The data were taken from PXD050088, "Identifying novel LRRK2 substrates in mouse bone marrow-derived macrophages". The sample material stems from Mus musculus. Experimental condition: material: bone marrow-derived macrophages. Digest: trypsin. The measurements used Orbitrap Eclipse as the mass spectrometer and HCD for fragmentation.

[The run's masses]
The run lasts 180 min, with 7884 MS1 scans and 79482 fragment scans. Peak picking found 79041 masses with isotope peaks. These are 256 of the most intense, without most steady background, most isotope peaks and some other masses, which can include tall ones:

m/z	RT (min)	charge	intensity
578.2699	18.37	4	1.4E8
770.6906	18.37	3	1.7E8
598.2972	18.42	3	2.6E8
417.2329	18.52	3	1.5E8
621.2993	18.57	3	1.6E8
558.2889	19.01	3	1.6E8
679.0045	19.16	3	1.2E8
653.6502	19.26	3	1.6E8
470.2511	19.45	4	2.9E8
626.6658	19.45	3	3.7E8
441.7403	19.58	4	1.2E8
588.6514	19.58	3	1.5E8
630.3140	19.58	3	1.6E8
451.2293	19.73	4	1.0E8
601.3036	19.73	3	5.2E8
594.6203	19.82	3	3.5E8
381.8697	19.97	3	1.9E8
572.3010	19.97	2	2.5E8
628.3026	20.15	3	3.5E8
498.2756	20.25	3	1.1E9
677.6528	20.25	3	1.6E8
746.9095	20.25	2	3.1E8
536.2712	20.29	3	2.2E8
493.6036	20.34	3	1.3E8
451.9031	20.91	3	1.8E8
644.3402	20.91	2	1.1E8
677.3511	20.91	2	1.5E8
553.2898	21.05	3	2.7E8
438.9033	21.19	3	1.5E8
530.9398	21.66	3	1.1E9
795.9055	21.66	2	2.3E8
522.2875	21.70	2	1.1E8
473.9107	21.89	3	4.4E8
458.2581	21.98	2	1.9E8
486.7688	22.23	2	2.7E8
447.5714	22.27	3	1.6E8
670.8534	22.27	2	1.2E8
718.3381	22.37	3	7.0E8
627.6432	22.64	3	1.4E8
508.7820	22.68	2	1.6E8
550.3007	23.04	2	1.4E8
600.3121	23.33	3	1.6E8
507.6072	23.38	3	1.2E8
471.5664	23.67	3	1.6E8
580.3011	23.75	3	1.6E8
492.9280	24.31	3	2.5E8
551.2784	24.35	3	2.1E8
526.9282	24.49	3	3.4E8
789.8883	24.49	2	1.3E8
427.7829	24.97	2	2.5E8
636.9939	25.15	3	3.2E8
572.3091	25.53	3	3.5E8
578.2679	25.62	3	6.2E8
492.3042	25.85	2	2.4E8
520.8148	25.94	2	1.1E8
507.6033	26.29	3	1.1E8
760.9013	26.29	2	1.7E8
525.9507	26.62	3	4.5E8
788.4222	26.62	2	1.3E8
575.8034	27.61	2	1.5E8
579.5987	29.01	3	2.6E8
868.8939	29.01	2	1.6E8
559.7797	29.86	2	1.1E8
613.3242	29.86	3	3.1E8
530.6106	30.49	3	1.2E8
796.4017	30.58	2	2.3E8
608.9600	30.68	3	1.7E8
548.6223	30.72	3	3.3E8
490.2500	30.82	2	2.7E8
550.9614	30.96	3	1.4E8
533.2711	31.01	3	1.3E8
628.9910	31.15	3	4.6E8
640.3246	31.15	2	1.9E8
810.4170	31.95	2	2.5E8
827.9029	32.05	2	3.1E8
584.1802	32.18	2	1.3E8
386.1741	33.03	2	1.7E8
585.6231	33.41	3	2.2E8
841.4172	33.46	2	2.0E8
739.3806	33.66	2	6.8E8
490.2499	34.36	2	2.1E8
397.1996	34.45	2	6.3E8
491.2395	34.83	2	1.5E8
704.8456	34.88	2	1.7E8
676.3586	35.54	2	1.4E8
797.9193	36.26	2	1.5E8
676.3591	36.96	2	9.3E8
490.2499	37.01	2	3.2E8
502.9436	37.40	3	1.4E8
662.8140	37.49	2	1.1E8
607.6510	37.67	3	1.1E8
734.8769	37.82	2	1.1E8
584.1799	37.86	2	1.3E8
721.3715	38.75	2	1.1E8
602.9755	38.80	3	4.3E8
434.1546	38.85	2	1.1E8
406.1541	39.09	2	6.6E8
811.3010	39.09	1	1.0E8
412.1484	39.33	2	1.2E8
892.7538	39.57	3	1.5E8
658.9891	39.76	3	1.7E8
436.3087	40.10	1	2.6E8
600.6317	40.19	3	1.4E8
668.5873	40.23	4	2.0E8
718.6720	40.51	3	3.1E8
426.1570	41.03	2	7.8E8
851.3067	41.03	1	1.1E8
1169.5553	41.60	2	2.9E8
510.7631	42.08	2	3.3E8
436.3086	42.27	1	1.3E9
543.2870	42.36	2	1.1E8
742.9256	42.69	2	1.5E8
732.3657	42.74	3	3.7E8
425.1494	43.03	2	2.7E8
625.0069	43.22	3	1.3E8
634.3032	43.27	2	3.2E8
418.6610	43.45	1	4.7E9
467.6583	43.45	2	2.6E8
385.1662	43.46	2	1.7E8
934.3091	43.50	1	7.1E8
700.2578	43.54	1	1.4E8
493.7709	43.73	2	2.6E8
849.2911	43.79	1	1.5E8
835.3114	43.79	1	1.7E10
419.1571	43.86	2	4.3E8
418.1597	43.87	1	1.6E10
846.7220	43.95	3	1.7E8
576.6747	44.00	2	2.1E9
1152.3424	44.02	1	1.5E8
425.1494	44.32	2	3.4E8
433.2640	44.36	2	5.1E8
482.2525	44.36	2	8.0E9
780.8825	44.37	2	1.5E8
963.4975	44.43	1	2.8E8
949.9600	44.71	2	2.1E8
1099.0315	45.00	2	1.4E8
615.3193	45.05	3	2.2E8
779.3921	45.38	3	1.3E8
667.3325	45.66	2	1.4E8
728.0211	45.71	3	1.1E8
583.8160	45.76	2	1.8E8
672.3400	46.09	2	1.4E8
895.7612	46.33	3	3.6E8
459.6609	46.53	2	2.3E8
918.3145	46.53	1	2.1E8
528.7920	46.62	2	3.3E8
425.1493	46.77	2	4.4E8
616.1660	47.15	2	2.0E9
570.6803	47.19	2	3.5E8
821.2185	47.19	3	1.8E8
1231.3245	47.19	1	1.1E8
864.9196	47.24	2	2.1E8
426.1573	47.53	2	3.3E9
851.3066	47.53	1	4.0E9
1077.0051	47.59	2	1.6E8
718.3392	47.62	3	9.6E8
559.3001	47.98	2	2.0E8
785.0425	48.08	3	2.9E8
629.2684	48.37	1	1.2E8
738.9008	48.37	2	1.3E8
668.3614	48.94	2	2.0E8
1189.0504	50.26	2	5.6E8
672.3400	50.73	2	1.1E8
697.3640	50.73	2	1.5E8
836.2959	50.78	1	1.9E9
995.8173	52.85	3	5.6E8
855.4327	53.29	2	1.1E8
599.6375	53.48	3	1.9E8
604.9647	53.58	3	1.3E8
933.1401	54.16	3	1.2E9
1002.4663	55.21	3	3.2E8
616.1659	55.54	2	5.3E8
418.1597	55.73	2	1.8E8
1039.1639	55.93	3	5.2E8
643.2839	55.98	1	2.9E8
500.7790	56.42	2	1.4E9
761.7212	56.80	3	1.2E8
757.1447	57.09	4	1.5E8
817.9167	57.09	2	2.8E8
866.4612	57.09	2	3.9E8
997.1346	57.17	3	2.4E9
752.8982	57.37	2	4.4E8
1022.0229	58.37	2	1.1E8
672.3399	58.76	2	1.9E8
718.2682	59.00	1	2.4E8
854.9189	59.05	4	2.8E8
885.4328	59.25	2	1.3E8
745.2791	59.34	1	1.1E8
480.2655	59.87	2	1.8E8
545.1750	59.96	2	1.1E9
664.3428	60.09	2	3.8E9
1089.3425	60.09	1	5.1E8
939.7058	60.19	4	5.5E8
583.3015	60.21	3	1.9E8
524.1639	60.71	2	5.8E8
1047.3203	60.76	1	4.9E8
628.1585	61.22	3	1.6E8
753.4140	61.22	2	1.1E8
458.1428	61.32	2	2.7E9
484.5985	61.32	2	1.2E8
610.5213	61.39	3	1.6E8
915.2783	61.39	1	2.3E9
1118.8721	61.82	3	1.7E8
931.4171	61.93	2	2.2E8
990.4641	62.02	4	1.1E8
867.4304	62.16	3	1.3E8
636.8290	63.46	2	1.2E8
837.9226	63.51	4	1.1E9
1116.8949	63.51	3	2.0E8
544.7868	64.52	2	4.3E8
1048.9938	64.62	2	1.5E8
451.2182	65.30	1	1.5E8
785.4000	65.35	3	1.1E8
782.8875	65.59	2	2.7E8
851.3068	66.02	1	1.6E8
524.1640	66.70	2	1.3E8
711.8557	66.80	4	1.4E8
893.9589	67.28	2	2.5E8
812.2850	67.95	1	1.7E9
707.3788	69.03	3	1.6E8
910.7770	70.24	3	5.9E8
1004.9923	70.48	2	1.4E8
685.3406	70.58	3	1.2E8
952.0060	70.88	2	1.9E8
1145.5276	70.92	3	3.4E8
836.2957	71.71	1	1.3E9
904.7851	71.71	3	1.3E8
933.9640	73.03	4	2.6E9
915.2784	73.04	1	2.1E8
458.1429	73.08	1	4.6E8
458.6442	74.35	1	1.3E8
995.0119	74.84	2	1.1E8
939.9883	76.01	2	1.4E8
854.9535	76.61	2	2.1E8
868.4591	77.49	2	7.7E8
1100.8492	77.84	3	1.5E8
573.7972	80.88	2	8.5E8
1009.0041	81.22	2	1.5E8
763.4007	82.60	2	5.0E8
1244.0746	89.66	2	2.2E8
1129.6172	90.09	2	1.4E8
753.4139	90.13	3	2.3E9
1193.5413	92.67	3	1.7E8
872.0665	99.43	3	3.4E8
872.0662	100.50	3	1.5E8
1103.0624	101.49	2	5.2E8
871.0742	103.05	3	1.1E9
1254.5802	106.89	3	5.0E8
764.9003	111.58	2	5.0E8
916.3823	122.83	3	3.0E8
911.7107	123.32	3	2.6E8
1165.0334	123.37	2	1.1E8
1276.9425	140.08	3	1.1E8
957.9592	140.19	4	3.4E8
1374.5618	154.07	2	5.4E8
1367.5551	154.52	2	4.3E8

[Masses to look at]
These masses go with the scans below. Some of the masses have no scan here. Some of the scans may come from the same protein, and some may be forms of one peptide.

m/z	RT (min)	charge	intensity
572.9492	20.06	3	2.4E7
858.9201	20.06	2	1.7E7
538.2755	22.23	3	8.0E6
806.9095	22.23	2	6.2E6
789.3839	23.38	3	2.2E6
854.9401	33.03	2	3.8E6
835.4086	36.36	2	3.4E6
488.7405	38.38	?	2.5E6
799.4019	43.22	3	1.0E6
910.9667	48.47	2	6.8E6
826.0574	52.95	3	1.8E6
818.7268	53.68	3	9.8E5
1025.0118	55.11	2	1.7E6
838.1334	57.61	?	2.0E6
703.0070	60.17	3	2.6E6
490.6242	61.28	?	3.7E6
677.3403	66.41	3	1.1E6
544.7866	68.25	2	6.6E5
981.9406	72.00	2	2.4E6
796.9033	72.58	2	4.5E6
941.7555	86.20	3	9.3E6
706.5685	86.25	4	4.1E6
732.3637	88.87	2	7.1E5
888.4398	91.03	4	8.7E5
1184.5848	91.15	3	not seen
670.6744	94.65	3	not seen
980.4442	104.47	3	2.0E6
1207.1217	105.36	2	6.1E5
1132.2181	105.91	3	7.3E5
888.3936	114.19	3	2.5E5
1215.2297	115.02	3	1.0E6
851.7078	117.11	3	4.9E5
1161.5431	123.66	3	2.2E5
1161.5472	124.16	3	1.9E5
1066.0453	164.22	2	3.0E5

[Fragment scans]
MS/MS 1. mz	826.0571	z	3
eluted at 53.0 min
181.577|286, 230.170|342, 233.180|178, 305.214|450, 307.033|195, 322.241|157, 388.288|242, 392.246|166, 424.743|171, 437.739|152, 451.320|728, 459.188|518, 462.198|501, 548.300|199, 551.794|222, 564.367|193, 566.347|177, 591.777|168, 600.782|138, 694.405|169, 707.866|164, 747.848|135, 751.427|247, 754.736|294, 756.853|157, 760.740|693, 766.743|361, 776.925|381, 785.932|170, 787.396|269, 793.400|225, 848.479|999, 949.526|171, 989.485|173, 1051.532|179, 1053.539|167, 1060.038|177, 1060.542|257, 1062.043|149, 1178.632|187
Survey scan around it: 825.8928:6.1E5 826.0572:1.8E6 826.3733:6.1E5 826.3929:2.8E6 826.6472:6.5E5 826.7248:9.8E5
Interpretation: [+304.2071]-SSS[+79.9663]TRS[+79.9663]IDTQTPGGADK[+304.2071] (doubtful, 35%); else [+304.2071]-SS[+79.9663]STRS[+79.9663]IDTQTPGGADK[+304.2071] (doubtful, 20%); else [+304.2071]-SSS[+79.9663]T[+79.9663]RSIDTQTPGGADK[+304.2071] (doubtful, 15%); else [+304.2071]-SSST[+79.9663]RS[+79.9663]IDTQTPGGADK[+304.2071] (doubtful, 10%)
Source protein: Protein FAM117B (Fam117b, Q3U3E2), if the peptide is right
Peak identities for the first candidate:
848.479  y_6
451.320  y_1
305.214  cleaved tag
751.427  y_5
793.400  p-H3PO4(3+)
548.300  b_3-H3PO4
1178.632  y_9
566.347  y_2
949.526  y_7
424.743  y_6(2+)
694.405  y_4
392.246  b_1
600.782  b_8-H3PO4(2+)

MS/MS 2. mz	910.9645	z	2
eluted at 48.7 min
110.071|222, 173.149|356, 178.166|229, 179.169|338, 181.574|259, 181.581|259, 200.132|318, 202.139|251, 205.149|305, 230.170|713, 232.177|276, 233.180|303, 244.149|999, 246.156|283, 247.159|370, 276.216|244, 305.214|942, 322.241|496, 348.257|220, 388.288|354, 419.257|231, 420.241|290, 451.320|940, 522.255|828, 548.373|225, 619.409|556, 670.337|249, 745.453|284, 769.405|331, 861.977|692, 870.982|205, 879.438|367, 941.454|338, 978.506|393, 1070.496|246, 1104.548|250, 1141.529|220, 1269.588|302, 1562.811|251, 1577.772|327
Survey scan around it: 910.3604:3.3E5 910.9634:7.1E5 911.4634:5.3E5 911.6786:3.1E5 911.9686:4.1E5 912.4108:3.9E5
Interpretation: [+304.2071]-NTTEEVGS[+79.9663]PAK[+304.2071] (confident, 99%)
Source protein: Terminal uridylyltransferase 7 (Tut7, Q5BLK4)
Peak identities:
305.214  cleaved tag
451.320  y_1
861.977  p-H3PO4(2+)
619.409  y_3
978.506  b_6
879.438  b_5
745.453  y_5-H3PO4
1104.548  b_8-H3PO4
419.257  b_1

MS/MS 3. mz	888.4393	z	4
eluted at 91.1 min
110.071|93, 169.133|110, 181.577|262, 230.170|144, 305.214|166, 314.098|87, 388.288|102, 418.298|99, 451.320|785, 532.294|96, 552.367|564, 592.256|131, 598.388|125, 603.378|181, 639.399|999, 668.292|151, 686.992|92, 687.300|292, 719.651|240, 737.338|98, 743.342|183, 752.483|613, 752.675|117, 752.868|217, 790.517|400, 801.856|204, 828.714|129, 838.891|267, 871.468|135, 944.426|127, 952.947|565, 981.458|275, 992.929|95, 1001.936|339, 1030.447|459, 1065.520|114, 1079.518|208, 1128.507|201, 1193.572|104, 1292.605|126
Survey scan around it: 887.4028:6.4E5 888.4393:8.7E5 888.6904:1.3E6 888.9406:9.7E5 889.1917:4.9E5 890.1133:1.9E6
Interpretation: [+304.2071]-RTRTEDS[+79.9663]EQDGDLDGPVIDESVLSTK[+304.2071] (fairly confident, 95%)
Source protein: Terminal uridylyltransferase 7 (Tut7, Q5BLK4)
Peak identities:
639.399  y_3
451.320  y_1
752.483  y_4
952.947  b_14-H3PO4(2+)
552.367  y_2
1030.447  b_15(2+)
1001.936  b_14(2+)
687.300  b_15(3+)
981.458  b_15-H3PO4(2+)
838.891  b_12-H3PO4(2+)
719.651  b_16(3+)
752.868  b_10-H3PO4(2+)
1079.518  b_17-H3PO4(2+)
801.856  b_10(2+)
1128.507  b_17(2+)
305.214  cleaved tag
668.292  b_14(3+)
592.256  b_12(3+)
828.714  b_19(3+)
944.426  b_13(2+)
752.675  b_17(3+)
1193.572  b_19-H3PO4(2+)
532.294  b_6(2+)
992.929  b_14-H2O(2+)

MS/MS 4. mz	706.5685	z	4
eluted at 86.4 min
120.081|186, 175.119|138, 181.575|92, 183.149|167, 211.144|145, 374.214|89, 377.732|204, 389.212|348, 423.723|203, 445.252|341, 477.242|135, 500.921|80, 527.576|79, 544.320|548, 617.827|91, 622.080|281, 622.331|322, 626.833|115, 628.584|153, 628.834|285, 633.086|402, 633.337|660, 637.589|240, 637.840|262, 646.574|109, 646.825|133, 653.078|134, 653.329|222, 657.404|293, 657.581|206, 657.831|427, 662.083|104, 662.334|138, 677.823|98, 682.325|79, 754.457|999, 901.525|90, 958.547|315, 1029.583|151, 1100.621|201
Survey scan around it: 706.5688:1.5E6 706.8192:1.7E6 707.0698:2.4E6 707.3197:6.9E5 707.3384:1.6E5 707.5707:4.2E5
Interpretation: [+304.2071]-NRSDS[+79.9663]STS[+79.9663]RTS[+79.9663]AAGFPLVAAQR (doubtful, 15%); else [+304.2071]-NRSDS[+79.9663]S[+79.9663]TSRTS[+79.9663]AAGFPLVAAQR (doubtful, 15%); else [+304.2071]-NRSDS[+79.9663]S[+79.9663]TS[+79.9663]RTSAAGFPLVAAQR (doubtful, 10%); else [+304.2071]-NRSDS[+79.9663]ST[+79.9663]SRTS[+79.9663]AAGFPLVAAQR (doubtful, 10%)
Source protein: Zinc finger CCCH-type antiviral protein 1 (Zc3hav1, Q3UPF5), if the peptide is right
Peak identities for the first candidate:
754.457  y_7
544.320  y_5
389.212  b_4(2+)
445.252  y_4
958.547  y_9
657.404  y_6
377.732  y_7(2+)
423.723  b_5-H3PO4(2+)
1100.621  y_11
120.081  F immonium
183.149  int. PL-CO
1029.583  y_10
211.144  int. PL
175.119  y_1
901.525  y_8
374.214  y_3

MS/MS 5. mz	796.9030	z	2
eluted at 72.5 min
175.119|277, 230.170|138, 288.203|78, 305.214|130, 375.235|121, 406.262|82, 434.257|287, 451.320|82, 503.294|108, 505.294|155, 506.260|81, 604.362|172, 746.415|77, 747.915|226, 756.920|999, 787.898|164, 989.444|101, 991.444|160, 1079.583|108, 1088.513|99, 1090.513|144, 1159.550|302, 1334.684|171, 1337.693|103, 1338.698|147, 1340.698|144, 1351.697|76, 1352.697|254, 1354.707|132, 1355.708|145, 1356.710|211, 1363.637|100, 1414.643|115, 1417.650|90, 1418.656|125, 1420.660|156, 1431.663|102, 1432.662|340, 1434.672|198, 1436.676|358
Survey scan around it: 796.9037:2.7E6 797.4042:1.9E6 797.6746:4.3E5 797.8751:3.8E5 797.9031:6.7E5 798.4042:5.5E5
Interpretation: [+304.2071]-EAVY[+79.9663]SGVQSLR (confident, 99%)
Source protein: Zinc finger CCCH-type antiviral protein 1 (Zc3hav1, Q3UPF5)
Peak identities:
1159.550  y_10
434.257  b_1
175.119  y_1
747.915  p-H3PO4(2+)
604.362  b_3
787.898  p-H2O(2+)
991.444  b_6
505.294  b_2
1090.513  b_7
305.214  cleaved tag
375.235  y_3
503.294  y_4
989.444  y_8
1088.513  y_9
406.262  a_1
288.203  y_2
746.415  y_7

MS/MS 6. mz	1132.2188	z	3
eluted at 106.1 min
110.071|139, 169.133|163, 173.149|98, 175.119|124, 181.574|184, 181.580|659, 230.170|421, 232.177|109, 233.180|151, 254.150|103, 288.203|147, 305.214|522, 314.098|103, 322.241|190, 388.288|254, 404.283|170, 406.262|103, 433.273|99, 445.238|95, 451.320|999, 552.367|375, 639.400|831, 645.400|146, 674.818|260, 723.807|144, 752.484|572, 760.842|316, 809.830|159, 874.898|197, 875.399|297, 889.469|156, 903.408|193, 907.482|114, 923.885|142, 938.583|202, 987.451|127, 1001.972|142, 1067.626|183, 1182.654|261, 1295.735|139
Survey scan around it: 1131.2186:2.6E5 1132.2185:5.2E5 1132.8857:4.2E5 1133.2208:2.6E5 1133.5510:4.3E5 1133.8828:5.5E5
Against scan 3, this peptide measures about 156.09 Da lighter. Recurring here: scan 3's y_1, y_2, y_3 and y_4. Moved by the same mass, divided by the ion's charge: that scan's b_10(2+) to 723.807 (b_9(2+) here), b_14(2+) to 923.885 (b_13(2+) here).
Interpretation: [+304.2071]-TRT[+79.9663]EDSEQDGDLDGPVIDESVLSTK[+304.2071] (fairly confident, 95%)
Source protein: Terminal uridylyltransferase 7 (Tut7, Q5BLK4)
Peak identities:
451.320  y_1
639.400  y_3
752.484  y_4
305.214  cleaved tag
552.367  y_2
760.842  b_11-H3PO4(2+)
875.399  b_13-H3PO4(2+)+i
1182.654  y_8
674.818  b_9-H3PO4(2+)
938.583  y_6
874.898  b_13-H3PO4(2+)
903.408  b_14-H3PO4(2+)
1067.626  y_7
809.830  b_11(2+)
889.469  b_5-H3PO4
645.400  b_3-H3PO4
723.807  b_9(2+)
923.885  b_13(2+)
1295.735  y_9
987.451  b_5
254.150  int. GPV
406.262  b_1
445.238  b_5-H3PO4(2+)

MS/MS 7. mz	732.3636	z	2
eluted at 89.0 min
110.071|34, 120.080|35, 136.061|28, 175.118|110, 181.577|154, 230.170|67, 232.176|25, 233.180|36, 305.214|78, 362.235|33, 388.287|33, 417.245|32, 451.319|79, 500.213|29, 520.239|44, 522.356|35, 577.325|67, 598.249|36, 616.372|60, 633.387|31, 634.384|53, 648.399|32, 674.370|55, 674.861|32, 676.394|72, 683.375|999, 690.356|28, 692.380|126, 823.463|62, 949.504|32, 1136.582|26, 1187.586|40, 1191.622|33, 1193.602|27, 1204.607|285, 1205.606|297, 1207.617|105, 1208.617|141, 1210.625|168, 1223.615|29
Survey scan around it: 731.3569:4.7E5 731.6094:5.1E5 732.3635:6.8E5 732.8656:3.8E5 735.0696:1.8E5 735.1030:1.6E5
Interpretation: [+304.2071]-GTNVFGS[+79.9663]LER (confident, 99%)
Source protein: Maternal embryonic leucine zipper kinase (Melk, Q61846)
Peak identities:
683.375  p-H3PO4(2+)
175.118  y_1
305.214  cleaved tag
676.394  b_4
577.325  b_3
823.463  b_5
120.080  F immonium
1191.622  b_9-H3PO4
362.235  b_1
949.504  b_7-H3PO4
648.399  a_4
417.245  y_3
690.356  y_6-H3PO4

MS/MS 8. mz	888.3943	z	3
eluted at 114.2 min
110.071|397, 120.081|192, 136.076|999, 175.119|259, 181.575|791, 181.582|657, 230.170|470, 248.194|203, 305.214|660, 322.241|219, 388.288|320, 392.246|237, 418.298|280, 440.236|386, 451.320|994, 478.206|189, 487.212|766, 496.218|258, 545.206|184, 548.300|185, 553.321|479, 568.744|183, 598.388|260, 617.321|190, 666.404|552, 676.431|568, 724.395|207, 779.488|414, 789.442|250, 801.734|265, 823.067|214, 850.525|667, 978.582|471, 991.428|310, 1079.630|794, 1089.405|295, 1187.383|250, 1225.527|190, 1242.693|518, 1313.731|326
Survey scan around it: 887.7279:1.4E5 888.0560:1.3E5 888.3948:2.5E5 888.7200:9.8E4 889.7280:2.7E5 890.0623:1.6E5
Interpretation: [+304.2071]-SSS[+79.9663]S[+79.9663]GSDDYAYTQALLLHQR (doubtful, 25%); else [+304.2071]-SSS[+79.9663]SGS[+79.9663]DDYAYTQALLLHQR (doubtful, 20%); else [+304.2071]-SS[+79.9663]SS[+79.9663]GSDDYAYTQALLLHQR (doubtful, 20%); else [+304.2071]-SS[+79.9663]SSGS[+79.9663]DDYAYTQALLLHQR (doubtful, 15%)
Source protein: TGF-beta-activated kinase 1 and MAP3K7-binding protein 3 (Tab3, Q571K4)
Peak identities for the first candidate:
136.076  Y immonium
1079.630  y_9
850.525  y_7
305.214  cleaved tag
666.404  y_5
1242.693  y_10
553.321  y_4
978.582  y_8
779.488  y_6
110.071  H immonium
440.236  y_3
1313.731  y_11
1089.405  b_8-H3PO4
175.119  y_1
1187.383  b_8
392.246  b_1
548.300  b_3-H3PO4

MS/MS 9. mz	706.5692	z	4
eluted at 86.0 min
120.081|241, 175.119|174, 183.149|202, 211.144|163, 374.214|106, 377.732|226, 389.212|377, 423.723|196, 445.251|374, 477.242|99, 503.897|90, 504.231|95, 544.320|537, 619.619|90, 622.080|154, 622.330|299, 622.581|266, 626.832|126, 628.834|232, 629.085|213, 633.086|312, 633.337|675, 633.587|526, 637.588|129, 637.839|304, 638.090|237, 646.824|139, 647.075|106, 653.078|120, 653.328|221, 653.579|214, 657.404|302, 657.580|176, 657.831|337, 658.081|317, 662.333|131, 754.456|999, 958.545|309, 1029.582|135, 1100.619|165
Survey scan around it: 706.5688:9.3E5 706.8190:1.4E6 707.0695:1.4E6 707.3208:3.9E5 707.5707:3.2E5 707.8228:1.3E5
Interpretation: [+304.2071]-NRSDS[+79.9663]STS[+79.9663]RTS[+79.9663]AAGFPLVAAQR (doubtful, 20%); else [+304.2071]-NRSDS[+79.9663]S[+79.9663]TSRTS[+79.9663]AAGFPLVAAQR (doubtful, 15%); else [+304.2071]-NRSDS[+79.9663]S[+79.9663]TS[+79.9663]RTSAAGFPLVAAQR (doubtful, 10%); else [+304.2071]-NRSDS[+79.9663]ST[+79.9663]SRTS[+79.9663]AAGFPLVAAQR (doubtful, 10%)
Source protein: Zinc finger CCCH-type antiviral protein 1 (Zc3hav1, Q3UPF5), if the peptide is right
Peak identities for the first candidate:
754.456  y_7
544.320  y_5
389.212  b_4(2+)
445.251  y_4
958.545  y_9
657.404  y_6
622.581  b_13(3+)
120.081  F immonium
377.732  y_7(2+)
183.149  int. PL-CO
423.723  b_5-H3PO4(2+)
175.119  y_1
1100.619  y_11
211.144  int. PL
1029.582  y_10
374.214  y_3

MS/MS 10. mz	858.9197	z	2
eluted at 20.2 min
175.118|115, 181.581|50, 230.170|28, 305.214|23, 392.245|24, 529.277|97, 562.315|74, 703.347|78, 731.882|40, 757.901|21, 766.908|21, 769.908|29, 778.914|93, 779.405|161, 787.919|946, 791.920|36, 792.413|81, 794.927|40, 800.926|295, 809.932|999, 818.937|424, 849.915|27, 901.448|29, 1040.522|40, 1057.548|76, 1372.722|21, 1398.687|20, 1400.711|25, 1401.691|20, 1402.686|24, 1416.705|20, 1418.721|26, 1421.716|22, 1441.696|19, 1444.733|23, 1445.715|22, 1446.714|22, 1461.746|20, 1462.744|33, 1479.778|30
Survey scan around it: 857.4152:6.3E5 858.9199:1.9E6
Interpretation: [+304.2071]-STS[+79.9663]PTRGGGGSAAAR (fairly confident, 85%)
Source protein: Protein FAM117B (Fam117b, Q3U3E2)
Peak identities:
809.932  p-H3PO4(2+)
175.118  y_1
529.277  y_12(2+)
703.347  y_9
1057.548  y_12
562.315  b_3-H3PO4
1040.522  y_12-NH3
849.915  p-H2O(2+)
392.245  b_1
305.214  cleaved tag
1444.733  b_14-H3PO4

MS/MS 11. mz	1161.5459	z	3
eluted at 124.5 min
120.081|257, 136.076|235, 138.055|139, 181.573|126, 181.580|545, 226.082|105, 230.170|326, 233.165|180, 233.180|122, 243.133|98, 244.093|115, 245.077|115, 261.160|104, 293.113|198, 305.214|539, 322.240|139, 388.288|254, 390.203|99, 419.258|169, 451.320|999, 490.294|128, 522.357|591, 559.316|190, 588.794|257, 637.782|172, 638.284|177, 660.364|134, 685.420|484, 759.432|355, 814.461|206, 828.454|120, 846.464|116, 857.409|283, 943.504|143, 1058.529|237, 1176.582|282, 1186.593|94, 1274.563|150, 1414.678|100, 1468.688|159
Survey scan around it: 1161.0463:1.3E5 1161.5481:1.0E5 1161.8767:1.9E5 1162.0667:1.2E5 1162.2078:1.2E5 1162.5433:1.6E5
Interpretation: [+304.2071]-NAS[+79.9663]TVSSNEYEFIELNNQDEEYAK[+304.2071] (fairly confident, 90%); else [+304.2071]-NAST[+79.9663]VSSNEYEFIELNNQDEEYAK[+304.2071] (doubtful, 5%)
Source protein: Zinc finger CCCH-type antiviral protein 1 (Zc3hav1, Q3UPF5)
Peak identities for the first candidate:
451.320  y_1
522.357  y_2
305.214  cleaved tag
685.420  y_3
759.432  b_5-H3PO4
857.409  b_5
1176.582  b_9-H3PO4
120.081  F immonium
1058.529  y_6
136.076  Y immonium
814.461  y_4
293.113  int. EY
559.316  b_3-H3PO4
233.165  int. FI-CO
419.258  b_1
1468.688  b_11-H3PO4
1274.563  b_9
943.504  y_5
660.364  b_4-H3PO4
490.294  b_2
846.464  b_6-H3PO4
245.077  int. DE
244.093  int. NE
226.082  int. NE-H2O
261.160  int. FI
1414.678  y_9
390.203  int. EFI
243.133  int. IE
1186.593  y_7

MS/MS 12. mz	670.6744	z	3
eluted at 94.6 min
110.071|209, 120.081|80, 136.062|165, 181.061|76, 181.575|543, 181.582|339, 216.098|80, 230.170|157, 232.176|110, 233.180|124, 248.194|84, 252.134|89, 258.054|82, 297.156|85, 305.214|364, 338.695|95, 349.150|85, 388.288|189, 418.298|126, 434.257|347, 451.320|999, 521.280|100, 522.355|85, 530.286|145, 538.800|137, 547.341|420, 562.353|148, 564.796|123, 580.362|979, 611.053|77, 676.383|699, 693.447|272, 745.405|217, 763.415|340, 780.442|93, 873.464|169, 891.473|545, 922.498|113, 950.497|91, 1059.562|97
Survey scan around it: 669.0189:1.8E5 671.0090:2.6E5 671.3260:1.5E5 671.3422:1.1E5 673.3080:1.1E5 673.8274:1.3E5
Interpretation: [+304.2071]-ELESQVS[+79.9663]C[+57.0215]LEK[+304.2071] (confident, 99%)
Source protein: Ribosome-binding protein 1 (Rrbp1, Q99PL5)
Peak identities:
451.320  y_1
580.362  y_2
676.383  b_3
891.473  b_5
547.341  b_2
305.214  cleaved tag
434.257  b_1
763.415  b_4
693.447  y_3
745.405  b_4-H2O
873.464  b_5-H2O
562.353  y_2-H2O
922.498  y_5-H3PO4
1059.562  b_7-H3PO4
216.098  int. SQ

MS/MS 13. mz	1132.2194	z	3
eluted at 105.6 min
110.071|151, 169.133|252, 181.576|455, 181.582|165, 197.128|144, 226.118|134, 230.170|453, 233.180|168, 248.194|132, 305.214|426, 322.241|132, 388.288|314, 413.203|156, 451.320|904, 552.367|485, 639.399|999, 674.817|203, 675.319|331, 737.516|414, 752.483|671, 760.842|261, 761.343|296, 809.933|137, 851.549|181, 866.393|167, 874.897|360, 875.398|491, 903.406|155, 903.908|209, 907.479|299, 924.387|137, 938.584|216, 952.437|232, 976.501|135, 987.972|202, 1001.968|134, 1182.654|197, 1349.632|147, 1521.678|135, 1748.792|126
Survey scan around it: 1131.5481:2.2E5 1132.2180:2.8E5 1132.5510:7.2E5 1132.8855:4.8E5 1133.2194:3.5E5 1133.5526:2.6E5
The same precursor as scan 6 and at about the same time. A modification may sit on another residue here, which would move the fragments between the two sites. The peaks in common include scan 6's y_1, y_2, y_3, y_4, y_6 and y_8.
Interpretation: [+304.2071]-TRTEDS[+79.9663]EQDGDLDGPVIDESVLSTK[+304.2071] (fairly confident, 95%)
Source protein: Terminal uridylyltransferase 7 (Tut7, Q5BLK4)
Peak identities:
639.399  y_3
451.320  y_1
752.483  y_4
875.398  b_13-H3PO4(2+)+i
552.367  y_2
305.214  cleaved tag
874.897  b_13-H3PO4(2+)
675.319  b_9-H3PO4(2+)+i
907.479  b_5
761.343  b_11-H3PO4(2+)+i
760.842  b_11-H3PO4(2+)
169.133  int. PV-CO
938.584  y_6
903.908  b_14-H3PO4(2+)+i
674.817  b_9-H3PO4(2+)
1182.654  y_8
851.549  y_5
903.406  b_14-H3PO4(2+)
197.128  int. PV
976.501  b_6-H3PO4
1748.792  b_13-H3PO4

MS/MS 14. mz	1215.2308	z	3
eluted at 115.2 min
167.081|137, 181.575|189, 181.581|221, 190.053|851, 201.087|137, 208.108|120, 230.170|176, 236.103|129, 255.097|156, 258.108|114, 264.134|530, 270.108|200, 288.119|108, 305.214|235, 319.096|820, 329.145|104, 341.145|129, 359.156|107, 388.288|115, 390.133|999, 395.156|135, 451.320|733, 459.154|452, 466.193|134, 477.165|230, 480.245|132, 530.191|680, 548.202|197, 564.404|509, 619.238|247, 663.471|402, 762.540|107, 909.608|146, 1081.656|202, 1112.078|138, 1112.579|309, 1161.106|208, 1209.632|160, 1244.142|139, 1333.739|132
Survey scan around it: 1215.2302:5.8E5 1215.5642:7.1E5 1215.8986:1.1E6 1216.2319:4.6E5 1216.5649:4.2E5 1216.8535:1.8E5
Interpretation: [+42.0106]-M[+15.9949]EASAAEQPSS[+79.9663]PPPPLGDHC[+57.0215]IHDGDFVVLK[+304.2071] (leaning, 70%); else [+42.0106]-M[+15.9949]EASAAEQPS[+79.9663]SPPPPLGDHC[+57.0215]IHDGDFVVLK[+304.2071] (doubtful, 20%)
Source protein: tRNA (adenine(58)-N(1))-methyltransferase non-catalytic subunit TRM6 (Trmt6, Q8CE96)
Peak identities for the first candidate:
390.133  b_3
190.053  b_1
319.096  b_2
451.320  y_1
530.191  b_5-H2O
564.404  y_2
459.154  b_4-H2O
663.471  y_3
1112.579  y_17(2+)+i
619.238  b_6
305.214  cleaved tag
477.165  b_4
1081.656  y_7
270.108  int. EAS-H2O
548.202  b_5
255.097  b_2-CH4SO
909.608  y_5
1112.078  y_17(2+)
201.087  int. EA
480.245  int. PPLGD
1333.739  y_9
258.108  int. EQ
288.119  int. EAS
359.156  int. EASA
762.540  y_4
329.145  int. AEQ

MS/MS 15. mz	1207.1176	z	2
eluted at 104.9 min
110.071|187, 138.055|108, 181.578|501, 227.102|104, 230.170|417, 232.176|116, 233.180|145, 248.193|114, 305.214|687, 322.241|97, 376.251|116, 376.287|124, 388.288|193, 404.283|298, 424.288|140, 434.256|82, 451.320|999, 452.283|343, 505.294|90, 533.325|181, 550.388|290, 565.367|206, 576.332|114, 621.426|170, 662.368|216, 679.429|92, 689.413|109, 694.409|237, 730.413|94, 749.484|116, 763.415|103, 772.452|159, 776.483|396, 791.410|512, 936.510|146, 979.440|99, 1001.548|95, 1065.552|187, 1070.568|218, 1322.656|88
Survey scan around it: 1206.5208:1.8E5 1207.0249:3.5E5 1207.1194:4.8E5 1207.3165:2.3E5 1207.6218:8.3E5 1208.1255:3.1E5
Interpretation: [+304.2071]-FLENQEQEY[+79.9663]VQAVK[+304.2071] (confident, 99%)
Source protein: Annexin A1 (Anxa1, P10107)
Peak identities:
451.320  y_1
305.214  cleaved tag
452.283  b_1
550.388  y_2
694.409  b_3
565.367  b_2
1065.552  b_6
621.426  y_3
936.510  b_5
424.288  a_1
749.484  y_4
1322.656  b_8

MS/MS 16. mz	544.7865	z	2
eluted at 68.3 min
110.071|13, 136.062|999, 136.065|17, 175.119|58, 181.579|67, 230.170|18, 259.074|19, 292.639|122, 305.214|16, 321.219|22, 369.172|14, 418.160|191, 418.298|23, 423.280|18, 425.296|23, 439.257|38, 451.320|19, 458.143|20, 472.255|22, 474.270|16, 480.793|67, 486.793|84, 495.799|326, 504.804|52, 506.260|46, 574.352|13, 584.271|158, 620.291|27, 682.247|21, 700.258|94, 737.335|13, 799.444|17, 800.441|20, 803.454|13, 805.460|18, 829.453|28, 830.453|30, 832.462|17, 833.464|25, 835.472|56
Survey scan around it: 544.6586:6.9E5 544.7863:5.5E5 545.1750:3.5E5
Interpretation: not identified

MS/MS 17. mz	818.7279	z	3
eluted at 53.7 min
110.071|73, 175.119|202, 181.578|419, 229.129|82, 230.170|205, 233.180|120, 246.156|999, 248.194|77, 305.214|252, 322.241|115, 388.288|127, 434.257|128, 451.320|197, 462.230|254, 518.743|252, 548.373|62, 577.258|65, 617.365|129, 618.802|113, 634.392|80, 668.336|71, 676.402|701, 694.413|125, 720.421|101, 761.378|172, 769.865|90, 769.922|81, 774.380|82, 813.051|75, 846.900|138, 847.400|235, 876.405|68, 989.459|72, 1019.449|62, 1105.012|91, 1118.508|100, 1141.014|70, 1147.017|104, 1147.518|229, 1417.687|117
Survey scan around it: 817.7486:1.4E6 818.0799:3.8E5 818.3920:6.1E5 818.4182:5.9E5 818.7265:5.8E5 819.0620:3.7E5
Interpretation: [+304.2071]-GDRC[+57.0215]QDLSVNQDLADTDAR picked at isotope +1 (confident, 99%)
Source protein: Annexin A1 (Anxa1, P10107)
Peak identities:
246.156  y_2
462.230  y_4
305.214  cleaved tag
518.743  b_6(2+)
847.400  b_12(2+)+i
175.119  y_1
761.378  y_7
846.900  b_12(2+)
1417.687  y_13
618.802  b_8(2+)
1118.508  y_10
229.129  y_2-NH3
668.336  b_9(2+)
876.405  y_8
577.258  y_5
1019.449  b_6-NH3

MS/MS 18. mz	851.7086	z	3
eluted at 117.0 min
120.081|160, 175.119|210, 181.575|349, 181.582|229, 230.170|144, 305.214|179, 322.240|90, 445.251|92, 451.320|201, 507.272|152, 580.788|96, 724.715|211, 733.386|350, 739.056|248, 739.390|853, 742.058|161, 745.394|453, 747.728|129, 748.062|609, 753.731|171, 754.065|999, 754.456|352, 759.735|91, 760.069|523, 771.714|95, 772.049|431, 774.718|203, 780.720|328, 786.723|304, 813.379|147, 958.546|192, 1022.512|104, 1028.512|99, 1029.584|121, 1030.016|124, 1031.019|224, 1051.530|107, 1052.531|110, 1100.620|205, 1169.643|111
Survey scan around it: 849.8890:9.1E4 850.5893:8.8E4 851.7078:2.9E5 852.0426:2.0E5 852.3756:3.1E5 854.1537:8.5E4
Interpretation: [+304.2071]-SDS[+79.9663]STS[+79.9663]RTS[+79.9663]AAGFPLVAAQR (doubtful, 15%); else [+304.2071]-SDS[+79.9663]S[+79.9663]TSRTS[+79.9663]AAGFPLVAAQR (doubtful, 10%); else [+304.2071]-SDS[+79.9663]ST[+79.9663]SRTS[+79.9663]AAGFPLVAAQR (doubtful, 5%); else [+304.2071]-SDS[+79.9663]STSRT[+79.9663]S[+79.9663]AAGFPLVAAQR (doubtful, 5%)
Source protein: Zinc finger CCCH-type antiviral protein 1 (Zc3hav1, Q3UPF5), if the peptide is right
Peak identities for the first candidate:
754.456  y_7
175.119  y_1
1100.620  y_11
958.546  y_9
305.214  cleaved tag
120.081  F immonium
507.272  b_2
1029.584  y_10
1169.643  y_12-H3PO4
445.251  y_4

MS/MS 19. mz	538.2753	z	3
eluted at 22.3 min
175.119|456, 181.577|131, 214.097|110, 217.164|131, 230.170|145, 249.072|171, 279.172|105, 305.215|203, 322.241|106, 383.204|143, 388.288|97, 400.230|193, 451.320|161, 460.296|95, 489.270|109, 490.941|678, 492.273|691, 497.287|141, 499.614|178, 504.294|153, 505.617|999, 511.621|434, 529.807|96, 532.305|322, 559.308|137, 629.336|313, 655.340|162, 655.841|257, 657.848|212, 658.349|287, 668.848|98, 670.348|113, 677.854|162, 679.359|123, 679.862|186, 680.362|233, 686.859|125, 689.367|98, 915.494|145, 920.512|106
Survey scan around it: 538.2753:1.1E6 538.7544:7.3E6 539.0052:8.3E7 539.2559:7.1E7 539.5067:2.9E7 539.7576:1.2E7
Interpretation: [+304.2071]-GTS[+79.9663]PTRGTAPGAR (fairly confident, 85%); else [+304.2071]-GT[+79.9663]SPTRGTAPGAR (doubtful, 5%)
Source protein: Protein FAM117B (Fam117b, Q3U3E2)
Peak identities for the first candidate:
505.617  p-H3PO4(3+)
492.273  y_10(2+)
175.119  y_1
532.305  b_3-H3PO4
629.336  y_7
305.215  cleaved tag
400.230  y_4
383.204  y_4-NH3

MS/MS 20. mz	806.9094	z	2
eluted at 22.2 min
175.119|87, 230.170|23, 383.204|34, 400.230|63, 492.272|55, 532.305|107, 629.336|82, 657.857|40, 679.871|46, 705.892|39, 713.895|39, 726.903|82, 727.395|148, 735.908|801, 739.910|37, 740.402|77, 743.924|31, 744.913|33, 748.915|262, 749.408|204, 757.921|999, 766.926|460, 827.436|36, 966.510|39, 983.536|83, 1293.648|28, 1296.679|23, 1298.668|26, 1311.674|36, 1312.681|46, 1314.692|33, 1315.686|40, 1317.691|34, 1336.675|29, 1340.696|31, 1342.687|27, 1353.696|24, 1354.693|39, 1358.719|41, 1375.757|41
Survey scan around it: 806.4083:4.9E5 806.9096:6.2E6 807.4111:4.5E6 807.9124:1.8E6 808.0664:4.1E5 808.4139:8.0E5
Same neutral mass as scan 19, at another charge and at about the same time. Recurring here: scan 19's y_1, y_4, y_7 and y_10(2+).
Interpretation: [+304.2071]-GTS[+79.9663]PTRGTAPGAR (fairly confident, 85%)
Source protein: Protein FAM117B (Fam117b, Q3U3E2)
Peak identities:
757.921  p-H3PO4(2+)
532.305  b_3-H3PO4
175.119  y_1
983.536  y_10
629.336  y_7
400.230  y_4
492.272  y_10(2+)
966.510  y_10-NH3
383.204  y_4-NH3

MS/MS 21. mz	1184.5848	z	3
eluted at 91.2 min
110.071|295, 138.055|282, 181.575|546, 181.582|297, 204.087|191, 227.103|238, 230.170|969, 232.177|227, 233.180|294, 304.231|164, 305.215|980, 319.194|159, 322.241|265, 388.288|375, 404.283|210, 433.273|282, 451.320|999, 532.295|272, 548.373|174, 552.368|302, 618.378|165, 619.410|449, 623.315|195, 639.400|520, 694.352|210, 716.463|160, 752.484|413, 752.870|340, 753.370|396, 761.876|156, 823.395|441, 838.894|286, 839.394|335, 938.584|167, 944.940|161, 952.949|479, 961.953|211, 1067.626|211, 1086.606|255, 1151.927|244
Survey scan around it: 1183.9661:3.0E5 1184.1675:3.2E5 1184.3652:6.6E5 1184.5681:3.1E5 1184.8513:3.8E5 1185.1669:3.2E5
Interpretation: [+304.2071]-RTRTEDS[+79.9663]EQDGDLDGPVIDESVLSTK[+304.2071] picked at isotope +1 (fairly confident, 90%)
Source protein: Terminal uridylyltransferase 7 (Tut7, Q5BLK4)
Peak identities:
451.320  y_1
305.215  cleaved tag
639.400  y_3
952.949  b_14-H3PO4(2+)
752.484  y_4
753.370  b_10-H3PO4(2+)+i
752.870  b_10-H3PO4(2+)
839.394  b_12-H3PO4(2+)+i
552.368  y_2
838.894  b_12-H3PO4(2+)
532.295  b_6(2+)
1067.626  y_7
938.584  y_6

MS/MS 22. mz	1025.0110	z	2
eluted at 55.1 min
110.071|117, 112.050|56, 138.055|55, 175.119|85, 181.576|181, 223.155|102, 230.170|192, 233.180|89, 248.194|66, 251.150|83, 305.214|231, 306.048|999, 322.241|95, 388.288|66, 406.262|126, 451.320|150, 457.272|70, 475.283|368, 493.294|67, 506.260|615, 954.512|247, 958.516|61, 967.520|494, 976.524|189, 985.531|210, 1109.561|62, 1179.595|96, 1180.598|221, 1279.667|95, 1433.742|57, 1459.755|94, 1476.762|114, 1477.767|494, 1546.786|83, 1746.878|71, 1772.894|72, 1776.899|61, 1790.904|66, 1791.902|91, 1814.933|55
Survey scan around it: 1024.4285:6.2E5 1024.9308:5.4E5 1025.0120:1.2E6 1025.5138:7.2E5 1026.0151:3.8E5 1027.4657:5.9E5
Interpretation: [+304.2071]-TS[+79.9663]PTVATQTGASVTSTR (leaning, 80%); else [+304.2071]-TSPT[+79.9663]VATQTGASVTSTR (doubtful, 5%)
Source protein: Protein FAM117B (Fam117b, Q3U3E2)
Peak identities for the first candidate:
475.283  b_2-H3PO4
305.214  cleaved tag
406.262  b_1
1476.762  y_15
1179.595  y_12
1459.755  y_15-NH3
175.119  y_1
1776.899  b_16-H3PO4

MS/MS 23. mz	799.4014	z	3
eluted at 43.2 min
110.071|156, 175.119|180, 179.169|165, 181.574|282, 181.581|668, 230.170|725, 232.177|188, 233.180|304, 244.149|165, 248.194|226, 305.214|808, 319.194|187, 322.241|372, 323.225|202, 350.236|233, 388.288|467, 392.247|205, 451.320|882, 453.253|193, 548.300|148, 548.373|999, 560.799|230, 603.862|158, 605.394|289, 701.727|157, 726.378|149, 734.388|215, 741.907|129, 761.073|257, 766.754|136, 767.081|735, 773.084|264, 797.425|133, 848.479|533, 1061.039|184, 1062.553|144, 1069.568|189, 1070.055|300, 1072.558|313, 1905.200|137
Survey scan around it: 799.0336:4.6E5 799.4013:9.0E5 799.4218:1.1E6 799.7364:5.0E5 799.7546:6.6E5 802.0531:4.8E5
Interpretation: [+304.2071]-SSS[+79.9663]TRSIDTQTPGGADK[+304.2071] (doubtful, 35%); else [+304.2071]-SS[+79.9663]STRSIDTQTPGGADK[+304.2071] (doubtful, 20%); else [+304.2071]-SSSTRS[+79.9663]IDTQTPGGADK[+304.2071] (doubtful, 15%); else [+304.2071]-SSST[+79.9663]RSIDTQTPGGADK[+304.2071] (doubtful, 10%)
Source protein: Protein FAM117B (Fam117b, Q3U3E2)
Peak identities for the first candidate:
451.320  y_1
305.214  cleaved tag
848.479  y_6
560.799  b_8-H3PO4(2+)
734.388  y_5-NH3
392.247  b_1
319.194  y_3(2+)
548.300  b_3-H3PO4
766.754  p-H3PO4(3+)

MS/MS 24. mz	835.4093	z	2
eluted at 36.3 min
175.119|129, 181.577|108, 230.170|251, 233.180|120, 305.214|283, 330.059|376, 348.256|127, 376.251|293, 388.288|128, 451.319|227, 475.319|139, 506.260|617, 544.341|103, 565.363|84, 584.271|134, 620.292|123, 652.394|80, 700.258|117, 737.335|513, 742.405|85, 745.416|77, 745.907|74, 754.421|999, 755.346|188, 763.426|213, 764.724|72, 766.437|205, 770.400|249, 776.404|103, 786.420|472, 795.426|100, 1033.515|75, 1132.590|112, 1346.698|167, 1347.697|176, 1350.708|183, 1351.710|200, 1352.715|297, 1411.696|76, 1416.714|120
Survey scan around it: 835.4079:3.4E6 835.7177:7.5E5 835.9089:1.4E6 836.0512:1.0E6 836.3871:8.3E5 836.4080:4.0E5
Interpretation: [+304.2071]-AVS[+79.9663]M[+15.9949]DNSNK[+304.2071] (confident, 99%)
Source protein: Forkhead box protein O3 (Foxo3, Q9WVH4)
Peak identities:
786.420  p-H3PO4(2+)
376.251  b_1
305.214  cleaved tag
451.319  y_1
766.437  y_4
475.319  b_2
348.256  a_1
544.341  b_3-H3PO4
565.363  y_2
652.394  y_3

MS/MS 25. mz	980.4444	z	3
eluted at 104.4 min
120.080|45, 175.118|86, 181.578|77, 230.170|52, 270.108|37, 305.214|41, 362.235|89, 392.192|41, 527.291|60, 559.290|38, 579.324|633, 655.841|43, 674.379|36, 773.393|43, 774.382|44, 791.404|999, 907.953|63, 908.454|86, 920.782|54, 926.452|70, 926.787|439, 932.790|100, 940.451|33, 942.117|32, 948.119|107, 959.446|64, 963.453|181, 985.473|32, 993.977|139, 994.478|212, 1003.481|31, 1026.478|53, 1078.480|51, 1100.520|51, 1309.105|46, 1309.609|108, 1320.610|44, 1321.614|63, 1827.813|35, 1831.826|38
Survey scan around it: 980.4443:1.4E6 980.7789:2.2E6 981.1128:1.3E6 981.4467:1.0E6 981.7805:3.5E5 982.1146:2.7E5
Interpretation: [+304.2071]-GPSQM[+15.9949]RAS[+79.9663]QEFLEDGDPDGLFSR (fairly confident, 85%)
Source protein: Zinc finger CCCH-type antiviral protein 1 (Zc3hav1, Q3UPF5)
Peak identities:
791.404  y_7
579.324  y_5
963.453  y_9
362.235  b_1
175.118  y_1
1321.614  y_12+i
1078.480  y_10
120.080  F immonium
1320.610  y_12
774.382  y_7-NH3
773.393  y_7-H2O
392.192  y_3-NH3
305.214  cleaved tag
559.290  b_8-H3PO4(2+)
270.108  int. GDP
674.379  b_4

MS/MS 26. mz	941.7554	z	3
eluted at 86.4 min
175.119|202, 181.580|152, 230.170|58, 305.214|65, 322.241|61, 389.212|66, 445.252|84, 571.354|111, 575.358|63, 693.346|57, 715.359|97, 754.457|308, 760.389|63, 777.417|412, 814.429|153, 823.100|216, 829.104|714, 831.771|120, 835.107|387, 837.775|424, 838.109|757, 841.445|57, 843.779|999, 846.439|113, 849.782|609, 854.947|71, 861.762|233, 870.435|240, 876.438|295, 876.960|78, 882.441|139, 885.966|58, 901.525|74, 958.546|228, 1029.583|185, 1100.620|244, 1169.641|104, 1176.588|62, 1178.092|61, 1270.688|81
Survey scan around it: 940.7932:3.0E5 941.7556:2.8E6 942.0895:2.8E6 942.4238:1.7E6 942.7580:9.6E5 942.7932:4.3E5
Interpretation: [+304.2071]-NRSDSS[+79.9663]TS[+79.9663]RTS[+79.9663]AAGFPLVAAQR (doubtful, 15%); else [+304.2071]-NRSDS[+79.9663]S[+79.9663]TSRTS[+79.9663]AAGFPLVAAQR (doubtful, 10%); else [+304.2071]-NRSDS[+79.9663]STS[+79.9663]RTS[+79.9663]AAGFPLVAAQR (doubtful, 10%); else [+304.2071]-NRSDSS[+79.9663]T[+79.9663]SRTS[+79.9663]AAGFPLVAAQR (doubtful, 10%)
Source protein: Zinc finger CCCH-type antiviral protein 1 (Zc3hav1, Q3UPF5), if the peptide is right
Peak identities for the first candidate:
777.417  b_4
754.457  y_7
1100.620  y_11
958.546  y_9
175.119  y_1
1029.583  y_10
846.439  b_5-H2O
1169.641  y_12-H3PO4
445.252  y_4
1270.688  y_13-H3PO4
901.525  y_8
389.212  b_4(2+)
305.214  cleaved tag
575.358  b_2
760.389  b_4-NH3

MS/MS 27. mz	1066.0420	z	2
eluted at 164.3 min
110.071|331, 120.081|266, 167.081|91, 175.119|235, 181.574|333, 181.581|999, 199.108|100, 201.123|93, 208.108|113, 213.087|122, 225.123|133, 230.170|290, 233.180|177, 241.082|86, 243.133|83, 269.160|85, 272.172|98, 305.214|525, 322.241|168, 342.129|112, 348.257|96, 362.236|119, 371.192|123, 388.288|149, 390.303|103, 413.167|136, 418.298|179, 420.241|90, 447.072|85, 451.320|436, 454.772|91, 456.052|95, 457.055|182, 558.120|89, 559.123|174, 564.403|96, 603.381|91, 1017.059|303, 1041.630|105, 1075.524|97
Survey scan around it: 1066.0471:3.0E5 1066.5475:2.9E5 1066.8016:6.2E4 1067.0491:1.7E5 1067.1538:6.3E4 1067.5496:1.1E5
Interpretation: [+304.2071]-GLGTDEDT[+79.9663]LIEILTTR (leaning, 70%); else [+304.2071]-GLGT[+79.9663]DEDTLIEILTTR (doubtful, 15%)
Source protein: Annexin A1 (Anxa1, P10107)
Peak identities for the first candidate:
305.214  cleaved tag
1017.059  p-H3PO4(2+)
175.119  y_1
362.236  b_1
1041.630  y_9-H3PO4
1075.524  b_8-H3PO4
603.381  y_5

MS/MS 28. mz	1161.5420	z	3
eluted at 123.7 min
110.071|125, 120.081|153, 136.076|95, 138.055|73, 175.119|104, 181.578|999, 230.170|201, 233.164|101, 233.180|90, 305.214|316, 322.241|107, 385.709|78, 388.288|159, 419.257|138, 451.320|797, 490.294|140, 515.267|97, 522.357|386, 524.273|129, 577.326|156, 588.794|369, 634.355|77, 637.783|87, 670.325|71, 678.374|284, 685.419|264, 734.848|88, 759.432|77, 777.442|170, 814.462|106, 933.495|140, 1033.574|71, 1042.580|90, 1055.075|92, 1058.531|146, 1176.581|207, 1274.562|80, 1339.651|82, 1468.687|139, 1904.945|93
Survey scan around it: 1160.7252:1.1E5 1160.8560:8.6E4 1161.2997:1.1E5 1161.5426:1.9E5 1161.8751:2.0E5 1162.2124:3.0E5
The same precursor as scan 11. A modification may sit on another residue here, which would move the fragments between the two sites. The peaks in common include scan 11's b_1, b_2, b_9, y_1, y_2, y_3, y_4 and y_6.
Interpretation: [+304.2071]-NASTVSS[+79.9663]NEYEFIELNNQDEEYAK[+304.2071] (tentative, 50%); else [+304.2071]-NASTVS[+79.9663]SNEYEFIELNNQDEEYAK[+304.2071] (tentative, 50%)
Source protein: Zinc finger CCCH-type antiviral protein 1 (Zc3hav1, Q3UPF5)
Peak identities for the first candidate:
451.320  y_1
522.357  y_2
305.214  cleaved tag
678.374  b_4
685.419  y_3
1176.581  b_9-H3PO4
777.442  b_5
577.326  b_3
120.081  F immonium
1058.531  y_6
490.294  b_2
933.495  b_7-H3PO4
1468.687  b_11-H3PO4
419.257  b_1
814.462  y_4
136.076  Y immonium
1339.651  b_10-H3PO4
1274.562  b_9
759.432  b_5-H2O

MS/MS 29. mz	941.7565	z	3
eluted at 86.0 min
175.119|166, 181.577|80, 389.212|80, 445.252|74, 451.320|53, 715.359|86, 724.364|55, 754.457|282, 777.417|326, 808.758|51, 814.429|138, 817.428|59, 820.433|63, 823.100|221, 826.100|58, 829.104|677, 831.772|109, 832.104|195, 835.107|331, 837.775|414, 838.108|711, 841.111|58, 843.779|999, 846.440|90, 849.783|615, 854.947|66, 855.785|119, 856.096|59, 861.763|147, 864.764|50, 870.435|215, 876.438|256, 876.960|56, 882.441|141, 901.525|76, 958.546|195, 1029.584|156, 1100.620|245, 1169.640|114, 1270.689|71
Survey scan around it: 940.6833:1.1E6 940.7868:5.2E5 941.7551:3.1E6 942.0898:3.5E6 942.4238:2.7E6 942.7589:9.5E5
Interpretation: [+304.2071]-NRSDS[+79.9663]STS[+79.9663]RTS[+79.9663]AAGFPLVAAQR (doubtful, 15%); else [+304.2071]-NRSDS[+79.9663]S[+79.9663]TSRTS[+79.9663]AAGFPLVAAQR (doubtful, 15%); else [+304.2071]-NRSDSS[+79.9663]TS[+79.9663]RTS[+79.9663]AAGFPLVAAQR (doubtful, 15%); else [+304.2071]-NRSDS[+79.9663]ST[+79.9663]SRTS[+79.9663]AAGFPLVAAQR (doubtful, 10%)
Source protein: Zinc finger CCCH-type antiviral protein 1 (Zc3hav1, Q3UPF5), if the peptide is right
Peak identities for the first candidate:
777.417  b_4
754.457  y_7
1100.620  y_11
958.546  y_9
175.119  y_1
1029.584  y_10
1169.640  y_12-H3PO4
846.440  b_5-H3PO4
389.212  b_4(2+)
901.525  y_8
445.252  y_4
1270.689  y_13-H3PO4

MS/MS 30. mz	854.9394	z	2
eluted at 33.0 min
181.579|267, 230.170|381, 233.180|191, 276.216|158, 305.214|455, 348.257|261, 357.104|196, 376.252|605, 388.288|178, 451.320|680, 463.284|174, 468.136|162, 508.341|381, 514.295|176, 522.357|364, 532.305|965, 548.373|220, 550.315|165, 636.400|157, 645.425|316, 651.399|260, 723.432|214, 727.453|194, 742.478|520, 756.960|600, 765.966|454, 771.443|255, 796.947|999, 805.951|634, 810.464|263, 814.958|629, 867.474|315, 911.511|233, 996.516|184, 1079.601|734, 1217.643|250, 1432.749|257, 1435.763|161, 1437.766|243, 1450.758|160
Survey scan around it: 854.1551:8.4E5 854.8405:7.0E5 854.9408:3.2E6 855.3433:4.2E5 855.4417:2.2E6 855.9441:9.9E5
Interpretation: [+304.2071]-ASS[+79.9663]PATSSQGK[+304.2071] (confident, 99%)
Source protein: Ribosome-binding protein 1 (Rrbp1, Q99PL5)
Peak identities:
532.305  b_3-H3PO4
1079.601  y_8
451.320  y_1
805.951  p-H3PO4(2+)
376.252  b_1
305.214  cleaved tag
508.341  y_2
810.464  y_5
348.257  a_1
911.511  y_6
723.432  y_4
463.284  b_2
636.400  y_3

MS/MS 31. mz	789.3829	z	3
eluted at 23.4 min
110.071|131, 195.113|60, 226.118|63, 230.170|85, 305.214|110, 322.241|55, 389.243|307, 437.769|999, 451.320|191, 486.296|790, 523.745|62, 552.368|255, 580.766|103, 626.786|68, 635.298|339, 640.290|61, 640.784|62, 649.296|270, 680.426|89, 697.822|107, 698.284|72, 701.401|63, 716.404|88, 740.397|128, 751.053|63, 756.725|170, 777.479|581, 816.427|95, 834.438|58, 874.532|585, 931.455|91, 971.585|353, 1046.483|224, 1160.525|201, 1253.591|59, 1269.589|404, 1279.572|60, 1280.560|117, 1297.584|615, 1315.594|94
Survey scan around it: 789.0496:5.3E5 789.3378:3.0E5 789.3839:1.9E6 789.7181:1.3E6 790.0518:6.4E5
Interpretation: [+304.2071]-RNGS[+79.9663]DDDNHPPPQTK[+304.2071] (confident, 99%)
Source protein: Protein FAM104A (Vcf1, Q3TYF6)
Peak identities:
437.769  y_5(2+)
486.296  y_6(2+)
1297.584  b_9-H3PO4
874.532  y_5
777.479  y_4
971.585  y_6
389.243  y_4(2+)
649.296  b_9-H3PO4(2+)
552.368  y_2
1046.483  b_7-H3PO4
1160.525  b_8-H3PO4
451.320  y_1
756.725  p-H3PO4(3+)
110.071  H immonium
305.214  cleaved tag
697.822  b_10-H3PO4(2+)
580.766  b_8-H3PO4(2+)
816.427  b_5-H3PO4
931.455  b_6-H3PO4
680.426  y_3
698.284  b_9(2+)
226.118  int. PQ
701.401  b_4-H3PO4
523.745  b_7-H3PO4(2+)
195.113  int. PP

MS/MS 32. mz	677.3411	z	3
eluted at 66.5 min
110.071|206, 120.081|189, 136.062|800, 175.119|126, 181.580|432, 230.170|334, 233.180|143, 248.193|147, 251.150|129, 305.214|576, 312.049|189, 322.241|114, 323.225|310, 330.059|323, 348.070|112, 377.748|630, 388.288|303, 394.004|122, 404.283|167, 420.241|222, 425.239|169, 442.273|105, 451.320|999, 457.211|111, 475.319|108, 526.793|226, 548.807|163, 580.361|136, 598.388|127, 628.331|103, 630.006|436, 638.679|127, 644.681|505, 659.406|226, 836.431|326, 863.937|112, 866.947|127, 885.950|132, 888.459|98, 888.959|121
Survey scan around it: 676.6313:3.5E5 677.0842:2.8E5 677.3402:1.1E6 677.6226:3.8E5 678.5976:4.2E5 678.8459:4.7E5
Interpretation: [+304.2071]-DITSDTS[+79.9663]GDFRK[+304.2071] (tentative, 50%); else [+304.2071]-DITSDT[+79.9663]SGDFRK[+304.2071] (doubtful, 35%)
Source protein: Annexin A1 (Anxa1, P10107)
Peak identities for the first candidate:
451.320  y_1
377.748  y_3(2+)
305.214  cleaved tag
644.681  p-H3PO4(3+)
836.431  b_5
420.241  b_1
120.081  F immonium
548.807  y_7-H3PO4(2+)

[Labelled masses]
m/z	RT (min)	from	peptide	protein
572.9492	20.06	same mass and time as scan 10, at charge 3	[+304.2071]-STS[+79.9663]PTRGGGGSAAAR	Fam117b
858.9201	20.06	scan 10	[+304.2071]-STS[+79.9663]PTRGGGGSAAAR	Fam117b
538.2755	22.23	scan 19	[+304.2071]-GTS[+79.9663]PTRGTAPGAR (site uncertain)	Fam117b
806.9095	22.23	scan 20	[+304.2071]-GTS[+79.9663]PTRGTAPGAR	Fam117b
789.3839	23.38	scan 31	[+304.2071]-RNGS[+79.9663]DDDNHPPPQTK[+304.2071]	Vcf1
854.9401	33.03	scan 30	[+304.2071]-ASS[+79.9663]PATSSQGK[+304.2071]	Rrbp1
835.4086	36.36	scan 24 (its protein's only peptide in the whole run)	[+304.2071]-AVS[+79.9663]M[+15.9949]DNSNK[+304.2071]	Foxo3 (rests on one peptide)
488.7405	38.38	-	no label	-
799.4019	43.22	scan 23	[+304.2071]-SSS[+79.9663]TRSIDTQTPGGADK[+304.2071] (site uncertain)	Fam117b
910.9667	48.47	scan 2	[+304.2071]-NTTEEVGS[+79.9663]PAK[+304.2071]	Tut7
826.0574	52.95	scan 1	[+304.2071]-SSS[+79.9663]TRS[+79.9663]IDTQTPGGADK[+304.2071] (only a guess)	Fam117b, if the peptide is right
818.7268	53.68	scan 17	[+304.2071]-GDRC[+57.0215]QDLSVNQDLADTDAR picked at isotope +1	Anxa1
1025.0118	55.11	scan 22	[+304.2071]-TS[+79.9663]PTVATQTGASVTSTR (site uncertain)	Fam117b
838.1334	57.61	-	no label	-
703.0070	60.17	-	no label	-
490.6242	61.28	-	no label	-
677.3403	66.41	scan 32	[+304.2071]-DITSDTS[+79.9663]GDFRK[+304.2071] (site uncertain)	Anxa1
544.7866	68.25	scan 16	no label	-
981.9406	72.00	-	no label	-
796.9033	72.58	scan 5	[+304.2071]-EAVY[+79.9663]SGVQSLR	Zc3hav1
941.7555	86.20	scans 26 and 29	[+304.2071]-NRSDSS[+79.9663]TS[+79.9663]RTS[+79.9663]AAGFPLVAAQR (only a guess)	Zc3hav1, if the peptide is right
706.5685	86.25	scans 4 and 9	[+304.2071]-NRSDS[+79.9663]STS[+79.9663]RTS[+79.9663]AAGFPLVAAQR (only a guess)	Zc3hav1, if the peptide is right
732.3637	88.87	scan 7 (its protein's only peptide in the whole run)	[+304.2071]-GTNVFGS[+79.9663]LER	Melk (rests on one peptide)
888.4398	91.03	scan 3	[+304.2071]-RTRTEDS[+79.9663]EQDGDLDGPVIDESVLSTK[+304.2071]	Tut7
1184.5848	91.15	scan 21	[+304.2071]-RTRTEDS[+79.9663]EQDGDLDGPVIDESVLSTK[+304.2071] picked at isotope +1	Tut7
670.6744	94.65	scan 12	[+304.2071]-ELESQVS[+79.9663]C[+57.0215]LEK[+304.2071]	Rrbp1
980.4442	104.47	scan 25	[+304.2071]-GPSQM[+15.9949]RAS[+79.9663]QEFLEDGDPDGLFSR	Zc3hav1
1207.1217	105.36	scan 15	[+304.2071]-FLENQEQEY[+79.9663]VQAVK[+304.2071]	Anxa1
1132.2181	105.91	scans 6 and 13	[+304.2071]-TRTEDS[+79.9663]EQDGDLDGPVIDESVLSTK[+304.2071]	Tut7
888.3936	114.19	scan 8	[+304.2071]-SSS[+79.9663]S[+79.9663]GSDDYAYTQALLLHQR (site uncertain)	Tab3
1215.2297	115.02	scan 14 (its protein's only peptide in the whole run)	[+42.0106]-M[+15.9949]EASAAEQPSS[+79.9663]PPPPLGDHC[+57.0215]IHDGDFVVLK[+304.2071] (site uncertain)	Trmt6 (rests on one peptide)
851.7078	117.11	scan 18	[+304.2071]-SDS[+79.9663]STS[+79.9663]RTS[+79.9663]AAGFPLVAAQR (only a guess)	Zc3hav1, if the peptide is right
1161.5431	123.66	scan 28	[+304.2071]-NASTVSS[+79.9663]NEYEFIELNNQDEEYAK[+304.2071] (site uncertain)	Zc3hav1
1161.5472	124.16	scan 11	[+304.2071]-NAS[+79.9663]TVSSNEYEFIELNNQDEEYAK[+304.2071] (site uncertain)	Zc3hav1
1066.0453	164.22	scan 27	[+304.2071]-GLGTDEDT[+79.9663]LIEILTTR (site uncertain)	Anxa1

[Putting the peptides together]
- Scans 2, 3, 6, 13 and 21: 3 peptides of Terminal uridylyltransferase 7 (Tut7, Q5BLK4). These scans cover residues 187-212 and 698-708 of its 1491 residues.
- Scans 5, 11, 25 and 28: 3 peptides of Zinc finger CCCH-type antiviral protein 1 (Zc3hav1, Q3UPF5). These scans cover residues 317-339, 505-515 and 809-832 of its 946 residues. Scans 4, 9, 18, 26 and 29 may belong here too.
- Scans 10, 19, 20, 22 and 23: 4 peptides of Protein FAM117B (Fam117b, Q3U3E2). These scans cover residues 86-130 and 381-397 of its 584 residues. Scan 1 may belong here too.
- Scans 12 and 30: 2 peptides of Ribosome-binding protein 1 (Rrbp1, Q99PL5). These scans cover residues 189-199 and 1191-1201 of its 1605 residues.
- Scans 15, 17, 27 and 32: 4 peptides of Annexin A1 (Anxa1, P10107). These scans cover residues 13-26, 129-144, 167-178 and 186-204 of its 346 residues.